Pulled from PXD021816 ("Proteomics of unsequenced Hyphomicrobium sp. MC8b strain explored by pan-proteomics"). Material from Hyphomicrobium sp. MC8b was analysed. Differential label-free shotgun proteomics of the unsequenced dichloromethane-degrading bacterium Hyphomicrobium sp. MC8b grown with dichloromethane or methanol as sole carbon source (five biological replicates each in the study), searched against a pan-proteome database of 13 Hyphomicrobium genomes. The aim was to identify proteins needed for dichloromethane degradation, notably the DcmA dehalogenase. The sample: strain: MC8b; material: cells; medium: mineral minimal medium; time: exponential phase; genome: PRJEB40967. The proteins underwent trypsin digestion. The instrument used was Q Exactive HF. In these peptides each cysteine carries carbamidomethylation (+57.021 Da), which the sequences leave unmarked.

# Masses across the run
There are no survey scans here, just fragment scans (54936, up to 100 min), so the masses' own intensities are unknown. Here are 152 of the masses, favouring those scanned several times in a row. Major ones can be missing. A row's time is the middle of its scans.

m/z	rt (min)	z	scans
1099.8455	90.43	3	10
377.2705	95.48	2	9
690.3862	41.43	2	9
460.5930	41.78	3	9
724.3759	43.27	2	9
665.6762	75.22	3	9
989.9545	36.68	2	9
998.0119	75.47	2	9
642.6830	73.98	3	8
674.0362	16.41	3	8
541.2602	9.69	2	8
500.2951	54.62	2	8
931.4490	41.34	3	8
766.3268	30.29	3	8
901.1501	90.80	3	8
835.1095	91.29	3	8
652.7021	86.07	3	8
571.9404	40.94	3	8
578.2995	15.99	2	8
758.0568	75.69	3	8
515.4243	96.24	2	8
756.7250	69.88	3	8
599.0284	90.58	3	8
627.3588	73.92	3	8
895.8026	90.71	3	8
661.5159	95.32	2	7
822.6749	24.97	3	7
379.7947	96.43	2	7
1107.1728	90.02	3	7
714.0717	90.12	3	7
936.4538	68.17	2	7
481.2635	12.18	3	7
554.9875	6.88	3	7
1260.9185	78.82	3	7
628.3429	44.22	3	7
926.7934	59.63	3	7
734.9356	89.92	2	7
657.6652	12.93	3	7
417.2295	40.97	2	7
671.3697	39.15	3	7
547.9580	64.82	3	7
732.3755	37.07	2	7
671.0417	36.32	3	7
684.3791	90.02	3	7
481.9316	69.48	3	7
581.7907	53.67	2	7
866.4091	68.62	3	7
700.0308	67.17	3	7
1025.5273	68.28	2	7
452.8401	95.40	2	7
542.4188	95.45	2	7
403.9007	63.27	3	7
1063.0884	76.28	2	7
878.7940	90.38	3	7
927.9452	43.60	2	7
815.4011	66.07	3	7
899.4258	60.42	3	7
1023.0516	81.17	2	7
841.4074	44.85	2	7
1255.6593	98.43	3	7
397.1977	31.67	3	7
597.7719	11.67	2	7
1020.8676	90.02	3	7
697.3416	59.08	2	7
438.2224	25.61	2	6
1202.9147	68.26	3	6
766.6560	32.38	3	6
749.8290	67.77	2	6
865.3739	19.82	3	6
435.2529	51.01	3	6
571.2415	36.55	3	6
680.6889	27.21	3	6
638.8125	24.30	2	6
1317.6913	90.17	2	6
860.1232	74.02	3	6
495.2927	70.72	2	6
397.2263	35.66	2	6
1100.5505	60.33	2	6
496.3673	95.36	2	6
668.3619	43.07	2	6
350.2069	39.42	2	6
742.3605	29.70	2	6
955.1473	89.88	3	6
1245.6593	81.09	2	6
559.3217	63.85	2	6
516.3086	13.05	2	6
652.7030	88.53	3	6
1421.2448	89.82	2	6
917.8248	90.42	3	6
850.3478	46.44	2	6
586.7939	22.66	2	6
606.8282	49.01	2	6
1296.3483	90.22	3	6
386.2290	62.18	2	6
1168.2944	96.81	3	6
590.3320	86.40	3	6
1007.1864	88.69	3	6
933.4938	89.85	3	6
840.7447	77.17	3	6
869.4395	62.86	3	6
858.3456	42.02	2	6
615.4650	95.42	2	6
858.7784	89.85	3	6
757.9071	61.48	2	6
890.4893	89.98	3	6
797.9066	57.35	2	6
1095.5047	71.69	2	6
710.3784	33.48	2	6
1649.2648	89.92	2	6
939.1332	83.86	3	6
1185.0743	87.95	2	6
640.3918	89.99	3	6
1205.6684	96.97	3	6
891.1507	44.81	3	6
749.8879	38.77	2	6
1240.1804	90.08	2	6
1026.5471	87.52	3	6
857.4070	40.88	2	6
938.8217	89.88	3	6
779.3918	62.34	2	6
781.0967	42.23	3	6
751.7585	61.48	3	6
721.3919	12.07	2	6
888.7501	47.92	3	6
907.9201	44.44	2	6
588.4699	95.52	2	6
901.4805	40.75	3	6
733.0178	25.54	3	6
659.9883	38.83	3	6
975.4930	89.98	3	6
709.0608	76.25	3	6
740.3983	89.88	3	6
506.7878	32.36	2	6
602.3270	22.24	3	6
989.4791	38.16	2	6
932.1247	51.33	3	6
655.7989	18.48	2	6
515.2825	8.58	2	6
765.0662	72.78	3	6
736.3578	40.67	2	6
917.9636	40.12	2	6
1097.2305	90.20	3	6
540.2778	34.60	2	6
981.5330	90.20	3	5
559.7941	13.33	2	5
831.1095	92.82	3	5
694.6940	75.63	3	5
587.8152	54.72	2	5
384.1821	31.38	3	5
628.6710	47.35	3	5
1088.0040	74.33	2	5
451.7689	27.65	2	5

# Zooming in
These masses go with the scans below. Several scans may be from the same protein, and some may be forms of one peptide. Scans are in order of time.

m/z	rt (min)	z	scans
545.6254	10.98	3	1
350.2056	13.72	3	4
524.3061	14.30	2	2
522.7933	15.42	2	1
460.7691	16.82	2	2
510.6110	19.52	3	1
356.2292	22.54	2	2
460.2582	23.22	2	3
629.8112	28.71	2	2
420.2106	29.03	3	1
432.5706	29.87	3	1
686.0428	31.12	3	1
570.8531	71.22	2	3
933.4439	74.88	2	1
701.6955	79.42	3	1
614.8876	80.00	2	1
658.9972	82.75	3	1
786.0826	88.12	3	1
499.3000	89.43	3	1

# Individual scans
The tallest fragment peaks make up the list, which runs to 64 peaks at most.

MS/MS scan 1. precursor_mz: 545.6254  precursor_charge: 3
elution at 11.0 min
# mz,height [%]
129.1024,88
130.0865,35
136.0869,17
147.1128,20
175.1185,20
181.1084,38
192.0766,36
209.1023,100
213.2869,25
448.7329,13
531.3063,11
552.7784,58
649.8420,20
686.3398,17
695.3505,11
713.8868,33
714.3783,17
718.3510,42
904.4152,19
Peak assignments: none made
Best candidate: no reliable match

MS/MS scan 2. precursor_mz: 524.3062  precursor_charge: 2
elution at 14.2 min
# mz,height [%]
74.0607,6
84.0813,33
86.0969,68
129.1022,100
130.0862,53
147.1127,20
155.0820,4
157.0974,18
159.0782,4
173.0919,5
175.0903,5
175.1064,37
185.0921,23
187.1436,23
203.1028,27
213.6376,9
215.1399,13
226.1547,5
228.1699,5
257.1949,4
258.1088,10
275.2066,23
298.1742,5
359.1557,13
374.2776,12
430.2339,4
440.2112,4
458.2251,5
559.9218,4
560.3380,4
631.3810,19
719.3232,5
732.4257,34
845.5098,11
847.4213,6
Peak assignments: 147.1127 y1, 275.2066 y2, 374.2776 y3, 560.3380 y5, 631.3810 y6, 732.4257 y7, 845.5098 y8, 203.1028 b2, 129.1022 y1-H2O, 130.0862 y1-NH3, 257.1949 y2-H2O, 185.0921 b2-H2O, 298.1742 b3-H2O, 74.0607 a1, 175.1064 a2, 155.0820 int. TA-H2O, 173.0919 int. TA, 187.1436 int. TI-CO, 215.1399 int. TI, 228.1699 int. VK, 258.1088 int. AAD, 359.1557 int. TAAD, 84.0813 immonium K-NH3, 86.0969 immonium L/I
Best candidate: TTITAADVKK (near certain)

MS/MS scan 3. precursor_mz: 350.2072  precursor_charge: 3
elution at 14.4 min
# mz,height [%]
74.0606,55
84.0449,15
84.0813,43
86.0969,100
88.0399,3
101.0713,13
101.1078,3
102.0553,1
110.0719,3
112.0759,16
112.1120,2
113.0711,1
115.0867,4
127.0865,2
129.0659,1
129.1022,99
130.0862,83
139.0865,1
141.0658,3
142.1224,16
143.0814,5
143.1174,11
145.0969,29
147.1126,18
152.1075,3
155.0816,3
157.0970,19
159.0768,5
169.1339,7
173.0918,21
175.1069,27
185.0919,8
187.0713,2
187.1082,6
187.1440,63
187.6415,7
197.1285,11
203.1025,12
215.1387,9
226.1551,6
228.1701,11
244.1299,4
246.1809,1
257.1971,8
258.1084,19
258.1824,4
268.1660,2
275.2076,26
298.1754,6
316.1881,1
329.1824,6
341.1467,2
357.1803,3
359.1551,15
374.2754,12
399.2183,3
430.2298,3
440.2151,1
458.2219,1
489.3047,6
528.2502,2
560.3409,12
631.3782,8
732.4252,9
Peak assignments: 147.1126 y1, 74.0606 y1²⁺, 275.2076 y2, 374.2754 y3, 187.6415 y3²⁺, 489.3047 y4, 560.3409 y5, 631.3782 y6, 732.4252 y7, 203.1025 b2, 316.1881 b3, 129.1022 y1-H2O, 130.0862 y1-NH3, 257.1971 y2-H2O, 258.1824 y2-NH3, 185.0919 b2-H2O, 298.1754 b3-H2O, 175.1069 a2, 115.0867 int. AA-CO, 143.0814 int. AA, 145.0969 int. TA-CO, 155.0816 int. TA-H2O, 159.0768 int. AD-CO, 173.0918 int. TA, 187.0713 int. AD, 187.1440 int. TI-CO, 197.1285 int. TI-H2O, 215.1387 int. TI, 228.1701 int. VK, 244.1299 int. TAA, 258.1084 int. AAD, 359.1551 int. TAAD, 84.0813 immonium K-NH3, 86.0969 immonium L/I, 88.0399 immonium D, 101.1078 immonium K
Best candidate: TTITAADVKK selected as M+1 (near certain)

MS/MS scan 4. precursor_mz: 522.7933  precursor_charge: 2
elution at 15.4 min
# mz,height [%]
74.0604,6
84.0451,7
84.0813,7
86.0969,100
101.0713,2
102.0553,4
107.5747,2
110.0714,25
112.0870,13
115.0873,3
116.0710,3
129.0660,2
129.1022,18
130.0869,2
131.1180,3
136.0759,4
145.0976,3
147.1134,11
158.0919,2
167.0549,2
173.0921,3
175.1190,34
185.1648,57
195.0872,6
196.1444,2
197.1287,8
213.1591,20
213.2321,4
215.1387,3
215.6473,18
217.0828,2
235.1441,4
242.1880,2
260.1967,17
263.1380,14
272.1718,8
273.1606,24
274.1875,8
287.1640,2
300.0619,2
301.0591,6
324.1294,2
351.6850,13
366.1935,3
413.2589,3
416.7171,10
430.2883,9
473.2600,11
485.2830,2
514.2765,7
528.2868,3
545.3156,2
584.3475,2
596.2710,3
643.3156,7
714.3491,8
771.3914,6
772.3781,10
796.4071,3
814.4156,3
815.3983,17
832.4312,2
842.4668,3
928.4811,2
Peak assignments: 175.1190 y1, 274.1875 y2, 430.2883 y3, 545.3156 y4, 273.1606 y4²⁺, 366.1935 y6²⁺, 832.4312 y7, 416.7171 y7²⁺, 473.2600 y8²⁺, 213.1591 b2, 158.0919 y1-NH3, 413.2589 y3-NH3, 528.2868 y4-NH3, 643.3156 y5-NH3, 714.3491 y6-NH3, 814.4156 y7-H2O, 815.3983 y7-NH3, 928.4811 y8-NH3, 185.1648 a2, 514.2765 parent-NH3²⁺, 145.0976 int. TA-CO, 173.0921 int. TA, 197.1287 int. LT-H2O, 215.1387 int. LT, 74.0604 immonium T, 86.0969 immonium L/I, 112.0870 immonium R-NH3
Best candidate: VLTADDRVR (near certain)

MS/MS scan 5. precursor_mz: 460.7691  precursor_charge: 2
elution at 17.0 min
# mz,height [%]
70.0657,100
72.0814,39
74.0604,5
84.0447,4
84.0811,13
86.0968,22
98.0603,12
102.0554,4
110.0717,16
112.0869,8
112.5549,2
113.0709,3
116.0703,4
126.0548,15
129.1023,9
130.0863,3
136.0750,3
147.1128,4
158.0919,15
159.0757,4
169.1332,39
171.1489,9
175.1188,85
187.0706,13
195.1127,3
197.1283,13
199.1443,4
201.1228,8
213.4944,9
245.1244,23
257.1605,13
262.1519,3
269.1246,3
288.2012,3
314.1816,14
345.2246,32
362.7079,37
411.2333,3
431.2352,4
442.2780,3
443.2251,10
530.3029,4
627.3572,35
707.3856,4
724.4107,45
Peak assignments: 175.1188 y1, 431.2352 y4, 530.3029 y5, 627.3572 y6, 314.1816 y6²⁺, 724.4107 y7, 362.7079 y7²⁺, 411.2333 y8²⁺, 197.1283 b2, 158.0919 y1-NH3, 707.3856 y7-NH3, 169.1332 a2, 195.1127 int. PP, 70.0657 immonium P, 72.0814 immonium V, 84.0447 immonium Q-NH3, 112.0869 immonium R-NH3
Best candidate: VPPPVGAQR (very likely)

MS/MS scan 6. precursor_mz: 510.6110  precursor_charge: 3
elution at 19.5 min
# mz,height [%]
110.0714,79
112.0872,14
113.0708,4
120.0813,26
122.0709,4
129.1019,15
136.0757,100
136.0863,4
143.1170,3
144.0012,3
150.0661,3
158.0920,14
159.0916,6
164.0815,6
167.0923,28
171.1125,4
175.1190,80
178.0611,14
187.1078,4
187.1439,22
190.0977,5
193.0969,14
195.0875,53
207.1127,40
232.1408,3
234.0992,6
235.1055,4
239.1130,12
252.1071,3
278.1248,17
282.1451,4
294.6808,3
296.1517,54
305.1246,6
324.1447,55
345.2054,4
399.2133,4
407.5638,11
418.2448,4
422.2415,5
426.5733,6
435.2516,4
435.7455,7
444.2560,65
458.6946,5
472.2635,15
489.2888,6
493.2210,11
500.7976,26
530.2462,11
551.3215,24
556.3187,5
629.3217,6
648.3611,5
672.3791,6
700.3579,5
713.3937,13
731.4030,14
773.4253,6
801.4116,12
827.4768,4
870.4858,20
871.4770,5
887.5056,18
Peak assignments: 175.1190 y1, 489.2888 y4, 294.6808 y5²⁺, 345.2054 y6²⁺, 887.5056 y8, 444.2560 y8²⁺, 500.7976 y9²⁺, 551.3215 y10²⁺, 648.3611 y12²⁺, 235.1055 b2, 158.0920 y1-NH3, 472.2635 y4-NH3, 672.3791 y6-NH3, 773.4253 y7-NH3, 870.4858 y8-NH3, 435.2516 y8-H2O²⁺, 435.7455 y8-NH3²⁺, 207.1127 a2, 143.1170 int. VA-CO, 167.0923 int. GH-CO, 171.1125 int. VA, 195.0875 int. GH, 239.1130 int. HT, 110.0714 immonium H, 112.0872 immonium R-NH3, 136.0757 immonium Y
Best candidate: AYGHTIPTTVASRR (near certain)

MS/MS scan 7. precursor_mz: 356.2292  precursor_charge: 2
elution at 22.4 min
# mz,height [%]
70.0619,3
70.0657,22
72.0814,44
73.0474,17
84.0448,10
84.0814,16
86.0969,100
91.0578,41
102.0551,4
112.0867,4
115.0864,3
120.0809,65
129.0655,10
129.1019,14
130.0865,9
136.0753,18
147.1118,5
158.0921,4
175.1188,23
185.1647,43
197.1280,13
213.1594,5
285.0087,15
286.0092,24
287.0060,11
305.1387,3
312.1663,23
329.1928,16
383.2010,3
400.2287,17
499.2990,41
Peak assignments: 175.1188 y1, 329.1928 y3, 400.2287 y4, 499.2990 y5, 213.1594 b2, 158.0921 y1-NH3, 312.1663 y3-NH3, 383.2010 y4-NH3, 185.1647 a2, 70.0657 immonium P, 72.0814 immonium V, 86.0969 immonium L/I, 112.0867 immonium R-NH3
Best candidate: LVVAPGR (very likely)

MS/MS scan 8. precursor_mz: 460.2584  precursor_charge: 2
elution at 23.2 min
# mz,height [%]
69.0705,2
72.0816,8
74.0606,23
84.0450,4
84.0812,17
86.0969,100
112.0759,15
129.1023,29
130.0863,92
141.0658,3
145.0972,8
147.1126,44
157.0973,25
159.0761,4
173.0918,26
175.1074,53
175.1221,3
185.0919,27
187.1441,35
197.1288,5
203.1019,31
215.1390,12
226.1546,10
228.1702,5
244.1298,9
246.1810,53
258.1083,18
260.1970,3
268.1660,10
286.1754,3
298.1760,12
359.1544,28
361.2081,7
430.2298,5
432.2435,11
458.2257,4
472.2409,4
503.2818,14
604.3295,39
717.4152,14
Against scan 2, the neutral mass is about 128.10 Da lighter. Recurring here: that scan's b2 and y1. Shifted by that mass: that scan's y3 to 246.1810 (y2 here), y5 to 432.2435 (y4 here), y6 to 503.2818 (y5 here), y7 to 604.3295 (y6 here), y8 to 717.4152 (y7 here).
Peak assignments: 147.1126 y1, 246.1810 y2, 361.2081 y3, 432.2435 y4, 503.2818 y5, 604.3295 y6, 717.4152 y7, 203.1019 b2, 129.1023 y1-H2O, 130.0863 y1-NH3, 228.1702 y2-H2O, 185.0919 b2-H2O, 298.1760 b3-H2O, 74.0606 a1, 175.1074 a2, 145.0972 int. TA-CO, 173.0918 int. TA, 187.1441 int. TI-CO, 197.1288 int. TI-H2O, 215.1390 int. TI, 244.1298 int. TAA, 258.1083 int. AAD, 268.1660 int. ITA-H2O, 286.1754 int. ITA, 359.1544 int. TAAD, 72.0816 immonium V, 84.0812 immonium K-NH3, 86.0969 immonium L/I
Best candidate: TTITAADVK (near certain)

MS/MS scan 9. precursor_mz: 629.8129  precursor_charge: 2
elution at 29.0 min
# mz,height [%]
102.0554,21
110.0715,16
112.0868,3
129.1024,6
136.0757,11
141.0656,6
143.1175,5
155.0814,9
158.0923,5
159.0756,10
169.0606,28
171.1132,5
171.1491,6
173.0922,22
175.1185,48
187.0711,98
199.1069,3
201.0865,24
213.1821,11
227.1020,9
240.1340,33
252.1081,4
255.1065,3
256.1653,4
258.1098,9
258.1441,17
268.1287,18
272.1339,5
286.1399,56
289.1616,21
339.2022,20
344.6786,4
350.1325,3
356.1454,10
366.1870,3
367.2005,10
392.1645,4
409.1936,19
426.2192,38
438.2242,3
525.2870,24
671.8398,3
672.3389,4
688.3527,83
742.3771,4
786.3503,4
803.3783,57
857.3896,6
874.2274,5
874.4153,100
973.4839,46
Peak assignments: 175.1185 y1, 289.1616 y2, 426.2192 y3, 525.2870 y4, 688.3527 y5, 344.6786 y5²⁺, 803.3783 y6, 874.4153 y7, 973.4839 y8, 187.0711 b2, 286.1399 b3, 158.0923 y1-NH3, 272.1339 y2-NH3, 409.1936 y3-NH3, 786.3503 y6-NH3, 857.3896 y7-NH3, 169.0606 b2-H2O, 268.1287 b3-H2O, 367.2005 b4-H2O, 102.0554 a1, 159.0756 a2, 258.1441 a3, 143.1175 int. VA-CO, 171.1132 int. VA, 252.1081 int. HN, 256.1653 int. GVV, 350.1325 int. ADY, 110.0715 immonium H, 112.0868 immonium R-NH3, 136.0757 immonium Y
Best candidate: EGVVADYVHNR (near certain)

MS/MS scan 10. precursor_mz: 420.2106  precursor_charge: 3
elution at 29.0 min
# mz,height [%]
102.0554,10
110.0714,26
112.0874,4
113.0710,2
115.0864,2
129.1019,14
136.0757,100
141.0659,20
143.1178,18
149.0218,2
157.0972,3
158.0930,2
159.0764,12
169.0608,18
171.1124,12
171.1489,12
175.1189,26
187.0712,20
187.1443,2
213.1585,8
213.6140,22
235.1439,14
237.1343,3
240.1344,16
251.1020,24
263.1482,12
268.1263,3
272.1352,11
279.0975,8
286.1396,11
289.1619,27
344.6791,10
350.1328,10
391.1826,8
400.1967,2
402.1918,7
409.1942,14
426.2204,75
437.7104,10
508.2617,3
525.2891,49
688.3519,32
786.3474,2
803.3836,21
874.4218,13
The same neutral mass as scan 9, at another charge and at about the same time. Recurring here: that scan's y1, y2, y3, y4, y5, y5²⁺, y6 and y7.
Peak assignments: 175.1189 y1, 289.1619 y2, 426.2204 y3, 213.6140 y3²⁺, 525.2891 y4, 263.1482 y4²⁺, 688.3519 y5, 344.6791 y5²⁺, 803.3836 y6, 402.1918 y6²⁺, 874.4218 y7, 437.7104 y7²⁺, 187.0712 b2, 286.1396 b3, 158.0930 y1-NH3, 272.1352 y2-NH3, 409.1942 y3-NH3, 508.2617 y4-NH3, 786.3474 y6-NH3, 169.0608 b2-H2O, 268.1263 b3-H2O, 102.0554 a1, 159.0764 a2, 129.1019 int. GV-CO, 143.1178 int. VA-CO, 157.0972 int. GV, 171.1124 int. VA, 237.1343 int. VH, 251.1020 int. DY-CO, 279.0975 int. DY, 350.1328 int. ADY, 400.1967 int. YVH, 110.0714 immonium H, 112.0874 immonium R-NH3, 136.0757 immonium Y
Best candidate: EGVVADYVHNR (near certain)

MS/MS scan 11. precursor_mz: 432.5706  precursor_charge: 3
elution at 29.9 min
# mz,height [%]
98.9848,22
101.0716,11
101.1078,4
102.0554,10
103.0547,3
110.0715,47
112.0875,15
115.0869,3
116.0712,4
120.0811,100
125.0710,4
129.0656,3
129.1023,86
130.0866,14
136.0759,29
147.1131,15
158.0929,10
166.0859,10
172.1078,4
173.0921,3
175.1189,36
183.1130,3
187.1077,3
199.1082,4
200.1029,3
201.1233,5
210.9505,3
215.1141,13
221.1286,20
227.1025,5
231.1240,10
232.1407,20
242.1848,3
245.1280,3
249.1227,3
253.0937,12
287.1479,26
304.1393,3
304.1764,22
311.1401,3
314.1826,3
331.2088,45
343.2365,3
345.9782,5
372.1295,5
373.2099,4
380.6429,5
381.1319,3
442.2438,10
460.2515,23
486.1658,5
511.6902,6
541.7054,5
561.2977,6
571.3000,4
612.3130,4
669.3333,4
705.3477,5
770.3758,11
Peak assignments: 175.1189 y1, 232.1407 y2, 331.2088 y3, 460.2515 y4, 561.2977 y5, 705.3477 y7, 242.1848 b2, 343.2365 b3, 158.0929 y1-NH3, 215.1141 y2-NH3, 314.1826 y3-NH3, 442.2438 y4-H2O, 101.1078 a1, 102.0554 immonium E, 112.0875 immonium R-NH3, 120.0811 immonium F
Best candidate: KLTFTGSTEVGR (near certain)

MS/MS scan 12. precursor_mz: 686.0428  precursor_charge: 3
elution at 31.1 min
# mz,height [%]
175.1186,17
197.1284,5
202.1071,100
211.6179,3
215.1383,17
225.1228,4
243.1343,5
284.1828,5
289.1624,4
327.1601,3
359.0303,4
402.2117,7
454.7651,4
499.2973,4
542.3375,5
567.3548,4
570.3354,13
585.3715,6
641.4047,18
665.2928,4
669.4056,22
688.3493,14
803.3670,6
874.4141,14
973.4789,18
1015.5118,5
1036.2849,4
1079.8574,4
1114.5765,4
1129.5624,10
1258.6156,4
Peak assignments: 175.1186 y1, 289.1624 y2, 688.3493 y5, 803.3670 y6, 874.4141 y7, 973.4789 y8, 1129.5624 y10, 1258.6156 y11, 499.2973 b5, 570.3354 b6, 669.4056 b7, 454.7651 b9-H2O²⁺, 542.3375 a6, 641.4047 a7
Best candidate: RTAAVAVKEGVVADYVHNR selected as M+1 (near certain)

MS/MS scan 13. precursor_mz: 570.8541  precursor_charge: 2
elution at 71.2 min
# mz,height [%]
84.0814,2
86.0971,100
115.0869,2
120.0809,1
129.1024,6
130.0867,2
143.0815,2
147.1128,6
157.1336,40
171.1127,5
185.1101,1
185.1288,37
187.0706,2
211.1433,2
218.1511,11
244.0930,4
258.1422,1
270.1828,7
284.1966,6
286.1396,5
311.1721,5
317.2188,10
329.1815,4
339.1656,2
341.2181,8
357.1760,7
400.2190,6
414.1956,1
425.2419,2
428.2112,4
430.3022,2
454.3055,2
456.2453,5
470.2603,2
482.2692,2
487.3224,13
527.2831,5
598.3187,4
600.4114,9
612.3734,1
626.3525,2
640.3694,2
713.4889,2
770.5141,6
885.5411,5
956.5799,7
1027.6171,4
Peak assignments: 147.1128 y1, 218.1511 y2, 317.2188 y3, 430.3022 y4, 487.3224 y5, 600.4114 y6, 713.4889 y7, 770.5141 y8, 885.5411 y9, 956.5799 y10, 1027.6171 y11, 185.1288 b2, 428.2112 b5, 129.1024 y1-H2O, 130.0867 y1-NH3, 157.1336 a2, 400.2190 a5, 115.0869 int. AA-CO, 143.0815 int. AA, 171.1127 int. GL, 187.0706 int. AD, 244.0930 int. ADG, 270.1828 int. GIV, 284.1966 int. GLI, 286.1396 int. DGL, 341.2181 int. GLIG, 357.1760 int. ADGL, 84.0814 immonium K-NH3, 86.0971 immonium L/I
Best candidate: IAADGLIGIVAK (near certain)

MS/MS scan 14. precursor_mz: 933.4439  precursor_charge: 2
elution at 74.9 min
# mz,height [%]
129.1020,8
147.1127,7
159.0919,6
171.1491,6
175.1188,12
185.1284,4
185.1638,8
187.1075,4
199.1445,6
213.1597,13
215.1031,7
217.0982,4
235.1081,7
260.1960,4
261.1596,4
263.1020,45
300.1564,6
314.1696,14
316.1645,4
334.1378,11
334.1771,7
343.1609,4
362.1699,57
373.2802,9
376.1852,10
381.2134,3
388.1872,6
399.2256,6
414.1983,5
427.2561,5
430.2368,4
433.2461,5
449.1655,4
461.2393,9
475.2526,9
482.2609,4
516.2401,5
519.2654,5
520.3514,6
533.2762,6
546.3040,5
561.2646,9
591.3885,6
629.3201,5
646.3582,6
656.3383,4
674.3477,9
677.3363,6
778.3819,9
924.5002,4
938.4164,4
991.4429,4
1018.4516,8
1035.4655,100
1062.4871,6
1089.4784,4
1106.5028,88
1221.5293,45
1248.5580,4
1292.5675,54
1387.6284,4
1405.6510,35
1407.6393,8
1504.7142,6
Peak assignments: 175.1188 y1, 519.2654 y4, 677.3363 y6, 778.3819 y7, 938.4164 y8, 1035.4655 y9, 1106.5028 y10, 1221.5293 y11, 1292.5675 y12, 1405.6510 y13, 1504.7142 y14, 263.1020 b2, 362.1699 b3, 461.2393 b4, 1089.4784 y10-NH3, 1387.6284 y13-H2O, 235.1081 a2, 334.1771 a3, 433.2461 a4, 171.1491 int. VV-CO, 185.1284 int. LA, 185.1638 int. VL-CO, 187.1075 int. DV-CO, 199.1445 int. VV, 213.1597 int. VL, 215.1031 int. DV, 300.1564 int. LAD, 314.1696 int. DVV, 399.2256 int. VLAD, 427.2561 int. DVVL, 159.0919 immonium W
Best candidate: FDVVLADAPCTGTGTWR (near certain)

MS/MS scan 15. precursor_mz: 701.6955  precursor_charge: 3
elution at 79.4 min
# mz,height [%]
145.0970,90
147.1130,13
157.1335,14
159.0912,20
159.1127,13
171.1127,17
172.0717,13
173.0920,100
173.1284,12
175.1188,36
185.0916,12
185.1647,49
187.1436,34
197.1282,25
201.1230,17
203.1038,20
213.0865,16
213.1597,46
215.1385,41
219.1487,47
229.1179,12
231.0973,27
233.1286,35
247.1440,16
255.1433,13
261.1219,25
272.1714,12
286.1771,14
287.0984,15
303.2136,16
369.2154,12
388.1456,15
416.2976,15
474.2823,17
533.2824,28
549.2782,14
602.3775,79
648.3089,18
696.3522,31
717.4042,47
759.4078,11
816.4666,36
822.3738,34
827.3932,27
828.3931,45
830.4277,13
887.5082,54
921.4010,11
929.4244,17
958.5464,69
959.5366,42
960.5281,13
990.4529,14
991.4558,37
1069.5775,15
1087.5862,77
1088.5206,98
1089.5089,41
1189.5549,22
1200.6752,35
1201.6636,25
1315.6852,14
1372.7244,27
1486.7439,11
Peak assignments: 147.1130 y1, 303.2136 y2, 416.2976 y3, 602.3775 y4, 717.4042 y5, 816.4666 y6, 887.5082 y7, 958.5464 y8, 1087.5862 y9, 1200.6752 y10, 1315.6852 y11, 1372.7244 y12, 173.0920 b2, 286.1771 b3, 1069.5775 y9-H2O, 369.2154 b4-H2O, 145.0970 a2, 287.0984 int. NGD, 388.1456 int. TNGD, 159.0912 immonium W
Best candidate: TALTETNGDIEAAVDWLRK (near certain)

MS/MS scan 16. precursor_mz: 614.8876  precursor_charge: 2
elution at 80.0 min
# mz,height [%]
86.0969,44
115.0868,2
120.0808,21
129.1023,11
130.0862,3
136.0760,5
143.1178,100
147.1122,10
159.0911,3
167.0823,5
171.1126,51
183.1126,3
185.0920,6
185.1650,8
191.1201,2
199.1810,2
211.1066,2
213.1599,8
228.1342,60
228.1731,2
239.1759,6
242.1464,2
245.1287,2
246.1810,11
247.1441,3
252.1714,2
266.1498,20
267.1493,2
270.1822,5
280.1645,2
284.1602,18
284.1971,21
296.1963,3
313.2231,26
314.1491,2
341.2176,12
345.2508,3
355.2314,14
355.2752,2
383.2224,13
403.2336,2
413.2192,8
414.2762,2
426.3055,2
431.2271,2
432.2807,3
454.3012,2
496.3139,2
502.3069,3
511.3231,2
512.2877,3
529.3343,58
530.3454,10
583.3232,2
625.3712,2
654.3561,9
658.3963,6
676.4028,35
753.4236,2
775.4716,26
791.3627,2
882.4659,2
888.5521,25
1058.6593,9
Peak assignments: 147.1122 y1, 246.1810 y2, 345.2508 y3, 432.2807 y4, 529.3343 y5, 676.4028 y6, 775.4716 y7, 888.5521 y8, 1058.6593 y10, 171.1126 b2, 228.1342 b3, 341.2176 b4, 454.3012 b5, 129.1023 y1-H2O, 130.0862 y1-NH3, 511.3231 y5-H2O, 658.3963 y6-H2O, 143.1178 a2, 313.2231 a4, 426.3055 a5, 167.0823 int. PS-H2O, 185.0920 int. PS, 185.1650 int. LV-CO, 213.1599 int. LV, 245.1287 int. FP, 247.1441 int. VF, 266.1498 int. PSV-H2O, 270.1822 int. VGI, 284.1602 int. PSV, 284.1971 int. GIL, 431.2271 int. VFPS, 86.0969 immonium L/I, 120.0808 immonium F
Best candidate: AVGILVFPSVVK (near certain)

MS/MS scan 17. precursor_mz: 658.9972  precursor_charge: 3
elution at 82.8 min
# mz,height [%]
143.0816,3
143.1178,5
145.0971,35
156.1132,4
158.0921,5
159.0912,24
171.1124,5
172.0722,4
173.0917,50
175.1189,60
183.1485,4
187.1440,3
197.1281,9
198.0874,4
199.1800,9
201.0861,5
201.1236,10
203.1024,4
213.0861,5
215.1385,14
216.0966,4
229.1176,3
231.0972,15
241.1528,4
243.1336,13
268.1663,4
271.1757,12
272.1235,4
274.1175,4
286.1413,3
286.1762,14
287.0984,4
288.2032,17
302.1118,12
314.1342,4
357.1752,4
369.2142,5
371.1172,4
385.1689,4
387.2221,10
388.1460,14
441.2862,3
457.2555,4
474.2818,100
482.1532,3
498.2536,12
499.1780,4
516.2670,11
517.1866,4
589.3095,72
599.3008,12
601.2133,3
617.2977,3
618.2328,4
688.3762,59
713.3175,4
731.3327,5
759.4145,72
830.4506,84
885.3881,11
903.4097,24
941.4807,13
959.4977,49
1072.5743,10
Compared with scan 15, this peptide measures about 128.09 Da lighter. Recurring here: that scan's b2 and b3. Moved by the same mass: that scan's y2 to 175.1189 (y1 here), y3 to 288.2032 (y2 here), y4 to 474.2818 (y3 here), y5 to 589.3095 (y4 here), y6 to 688.3762 (y5 here).
Peak assignments: 175.1189 y1, 288.2032 y2, 474.2818 y3, 589.3095 y4, 688.3762 y5, 759.4145 y6, 830.4506 y7, 959.4977 y8, 1072.5743 y9, 173.0917 b2, 286.1762 b3, 387.2221 b4, 516.2670 b5, 903.4097 b9, 158.0921 y1-NH3, 271.1757 y2-NH3, 457.2555 y3-NH3, 941.4807 y8-H2O, 268.1663 b3-H2O, 369.2142 b4-H2O, 498.2536 b5-H2O, 599.3008 b6-H2O, 885.3881 b9-H2O, 145.0971 a2, 143.0816 int. AA, 143.1178 int. AV-CO, 171.1124 int. AV, 172.0722 int. NG, 187.1440 int. LT-CO, 197.1281 int. LT-H2O, 198.0874 int. TN-H2O, 201.0861 int. EA, 201.1236 int. DI-CO, 203.1024 int. TE-CO, 213.0861 int. TE-H2O, 215.1385 int. LT, 216.0966 int. TN, 229.1176 int. DI, 231.0972 int. TE, 243.1336 int. IE, 272.1235 int. EAA, 274.1175 int. DW-CO, 286.1413 int. GDI, 287.0984 int. NGD, 302.1118 int. DW, 357.1752 int. AAVD, 388.1460 int. TNGD, 159.0912 immonium W
Best candidate: TALTETNGDIEAAVDWLR (near certain)

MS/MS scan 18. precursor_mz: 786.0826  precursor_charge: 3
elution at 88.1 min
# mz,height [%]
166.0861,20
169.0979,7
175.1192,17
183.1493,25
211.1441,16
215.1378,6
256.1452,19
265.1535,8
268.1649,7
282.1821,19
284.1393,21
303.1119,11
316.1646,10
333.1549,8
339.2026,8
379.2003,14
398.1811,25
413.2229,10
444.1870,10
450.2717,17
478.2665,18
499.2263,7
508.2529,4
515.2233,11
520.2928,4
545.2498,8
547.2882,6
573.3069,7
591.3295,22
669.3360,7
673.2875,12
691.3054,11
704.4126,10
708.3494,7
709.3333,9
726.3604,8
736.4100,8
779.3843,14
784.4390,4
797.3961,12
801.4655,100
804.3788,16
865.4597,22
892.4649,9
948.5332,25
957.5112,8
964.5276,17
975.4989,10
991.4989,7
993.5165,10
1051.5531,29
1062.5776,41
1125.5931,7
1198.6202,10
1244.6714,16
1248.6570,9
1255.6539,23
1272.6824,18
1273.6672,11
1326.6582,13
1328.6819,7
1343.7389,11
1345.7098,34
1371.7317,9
Peak assignments: 175.1192 y1, 520.2928 y4, 591.3295 y5, 704.4126 y6, 801.4655 y7, 948.5332 y8, 1062.5776 y9, 1248.6570 y10, 1345.7098 y11, 339.2026 b3, 726.3604 b7, 797.3961 b8, 784.4390 y7-NH3, 1328.6819 y11-NH3, 379.2003 b4-NH3, 478.2665 b5-NH3, 708.3494 b7-H2O, 709.3333 b7-NH3, 779.3843 b8-H2O, 892.4649 b9-H2O, 993.5165 b10-H2O, 183.1493 int. PI-CO, 211.1441 int. PI, 215.1378 int. IT, 256.1452 int. PW-CO, 268.1649 int. PIG, 282.1821 int. PIA, 284.1393 int. PW, 303.1119 int. CAA, 398.1811 int. PWN, 413.2229 int. PIAM, 499.2263 int. TPWN, 545.2498 int. PWNF
Best candidate: QPIGVCAAITPWNFPIAMITR (near certain)

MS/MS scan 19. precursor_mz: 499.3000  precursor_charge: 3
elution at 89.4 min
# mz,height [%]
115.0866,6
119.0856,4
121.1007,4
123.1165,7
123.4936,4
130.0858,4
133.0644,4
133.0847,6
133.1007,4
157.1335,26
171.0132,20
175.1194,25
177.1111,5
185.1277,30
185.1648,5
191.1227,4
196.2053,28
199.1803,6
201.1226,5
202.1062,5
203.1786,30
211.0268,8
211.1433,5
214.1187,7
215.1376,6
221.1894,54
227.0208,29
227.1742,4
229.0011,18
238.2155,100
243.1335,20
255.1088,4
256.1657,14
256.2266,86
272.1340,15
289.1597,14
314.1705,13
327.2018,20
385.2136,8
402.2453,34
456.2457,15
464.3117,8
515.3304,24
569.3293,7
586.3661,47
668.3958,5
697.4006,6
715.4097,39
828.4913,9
Peak assignments: 175.1194 y1, 289.1597 y2, 402.2453 y3, 515.3304 y4, 586.3661 y5, 715.4097 y6, 828.4913 y7, 185.1277 b2, 256.1657 b3, 327.2018 b4, 569.3293 b6, 668.3958 b7, 272.1340 y2-NH3, 385.2136 y3-NH3, 697.4006 y6-H2O, 157.1335 a2, 214.1187 int. AAA, 314.1705 int. AIE
Best candidate: IAAAIEVLEAILNR (near certain)

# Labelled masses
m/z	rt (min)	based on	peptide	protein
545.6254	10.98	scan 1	unassigned	-
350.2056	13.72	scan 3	TTITAADVKK selected as M+1	tsf
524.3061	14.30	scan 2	TTITAADVKK	tsf
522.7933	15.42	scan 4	VLTADDRVR	Succinate semialdehyde dehydrogenase (A0A1I7NF50)
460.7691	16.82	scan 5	VPPPVGAQR	16S rRNA (Cytosine967-C5)-methyltransferase (A0A1I7NJY6)
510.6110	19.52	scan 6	AYGHTIPTTVASRR	Succinate semialdehyde dehydrogenase (A0A1I7NF50)
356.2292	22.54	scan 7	LVVAPGR	Succinate semialdehyde dehydrogenase (A0A1I7NF50)
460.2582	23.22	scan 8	TTITAADVK	tsf
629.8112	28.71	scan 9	EGVVADYVHNR	tsf
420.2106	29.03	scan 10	EGVVADYVHNR	tsf
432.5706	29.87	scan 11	KLTFTGSTEVGR	Succinate semialdehyde dehydrogenase (A0A1I7NF50)
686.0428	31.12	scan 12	RTAAVAVKEGVVADYVHNR selected as M+1	tsf
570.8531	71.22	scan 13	IAADGLIGIVAK	a variant or close relative of tsf
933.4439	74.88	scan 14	FDVVLADAPCTGTGTWR	16S rRNA (Cytosine967-C5)-methyltransferase (A0A1I7NJY6)
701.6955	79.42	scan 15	TALTETNGDIEAAVDWLRK	tsf
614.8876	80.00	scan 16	AVGILVFPSVVK	a variant or close relative of Lipid-binding SYLF domain-containing protein (A0A1I7NWU0)
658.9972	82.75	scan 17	TALTETNGDIEAAVDWLR	tsf
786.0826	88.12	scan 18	QPIGVCAAITPWNFPIAMITR	Succinate semialdehyde dehydrogenase (A0A1I7NF50)
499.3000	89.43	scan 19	IAAAIEVLEAILNR	a variant or close relative of 16S rRNA (Cytosine967-C5)-methyltransferase (A0A1I7NJY6)

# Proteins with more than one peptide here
- Scans 2, 3, 8, 9, 10, 12, 13, 15 and 17: 7 peptides of Elongation factor Ts (tsf, A0A1I7NFY4, Hyphomicrobium facile) or of its close relatives.
- Scans 4, 6, 7, 11 and 18: 5 peptides of Succinate semialdehyde dehydrogenase (SAMN04488557_1913, A0A1I7NF50, Hyphomicrobium facile). These scans cover residues 124-137, 143-163, 218-238 and 315-321 of its 484 residues.
- Scans 5, 14 and 19: 3 peptides of 16S rRNA (Cytosine967-C5)-methyltransferase (SAMN04488557_2445, A0A1I7NJY6, Hyphomicrobium facile) or of its close relatives.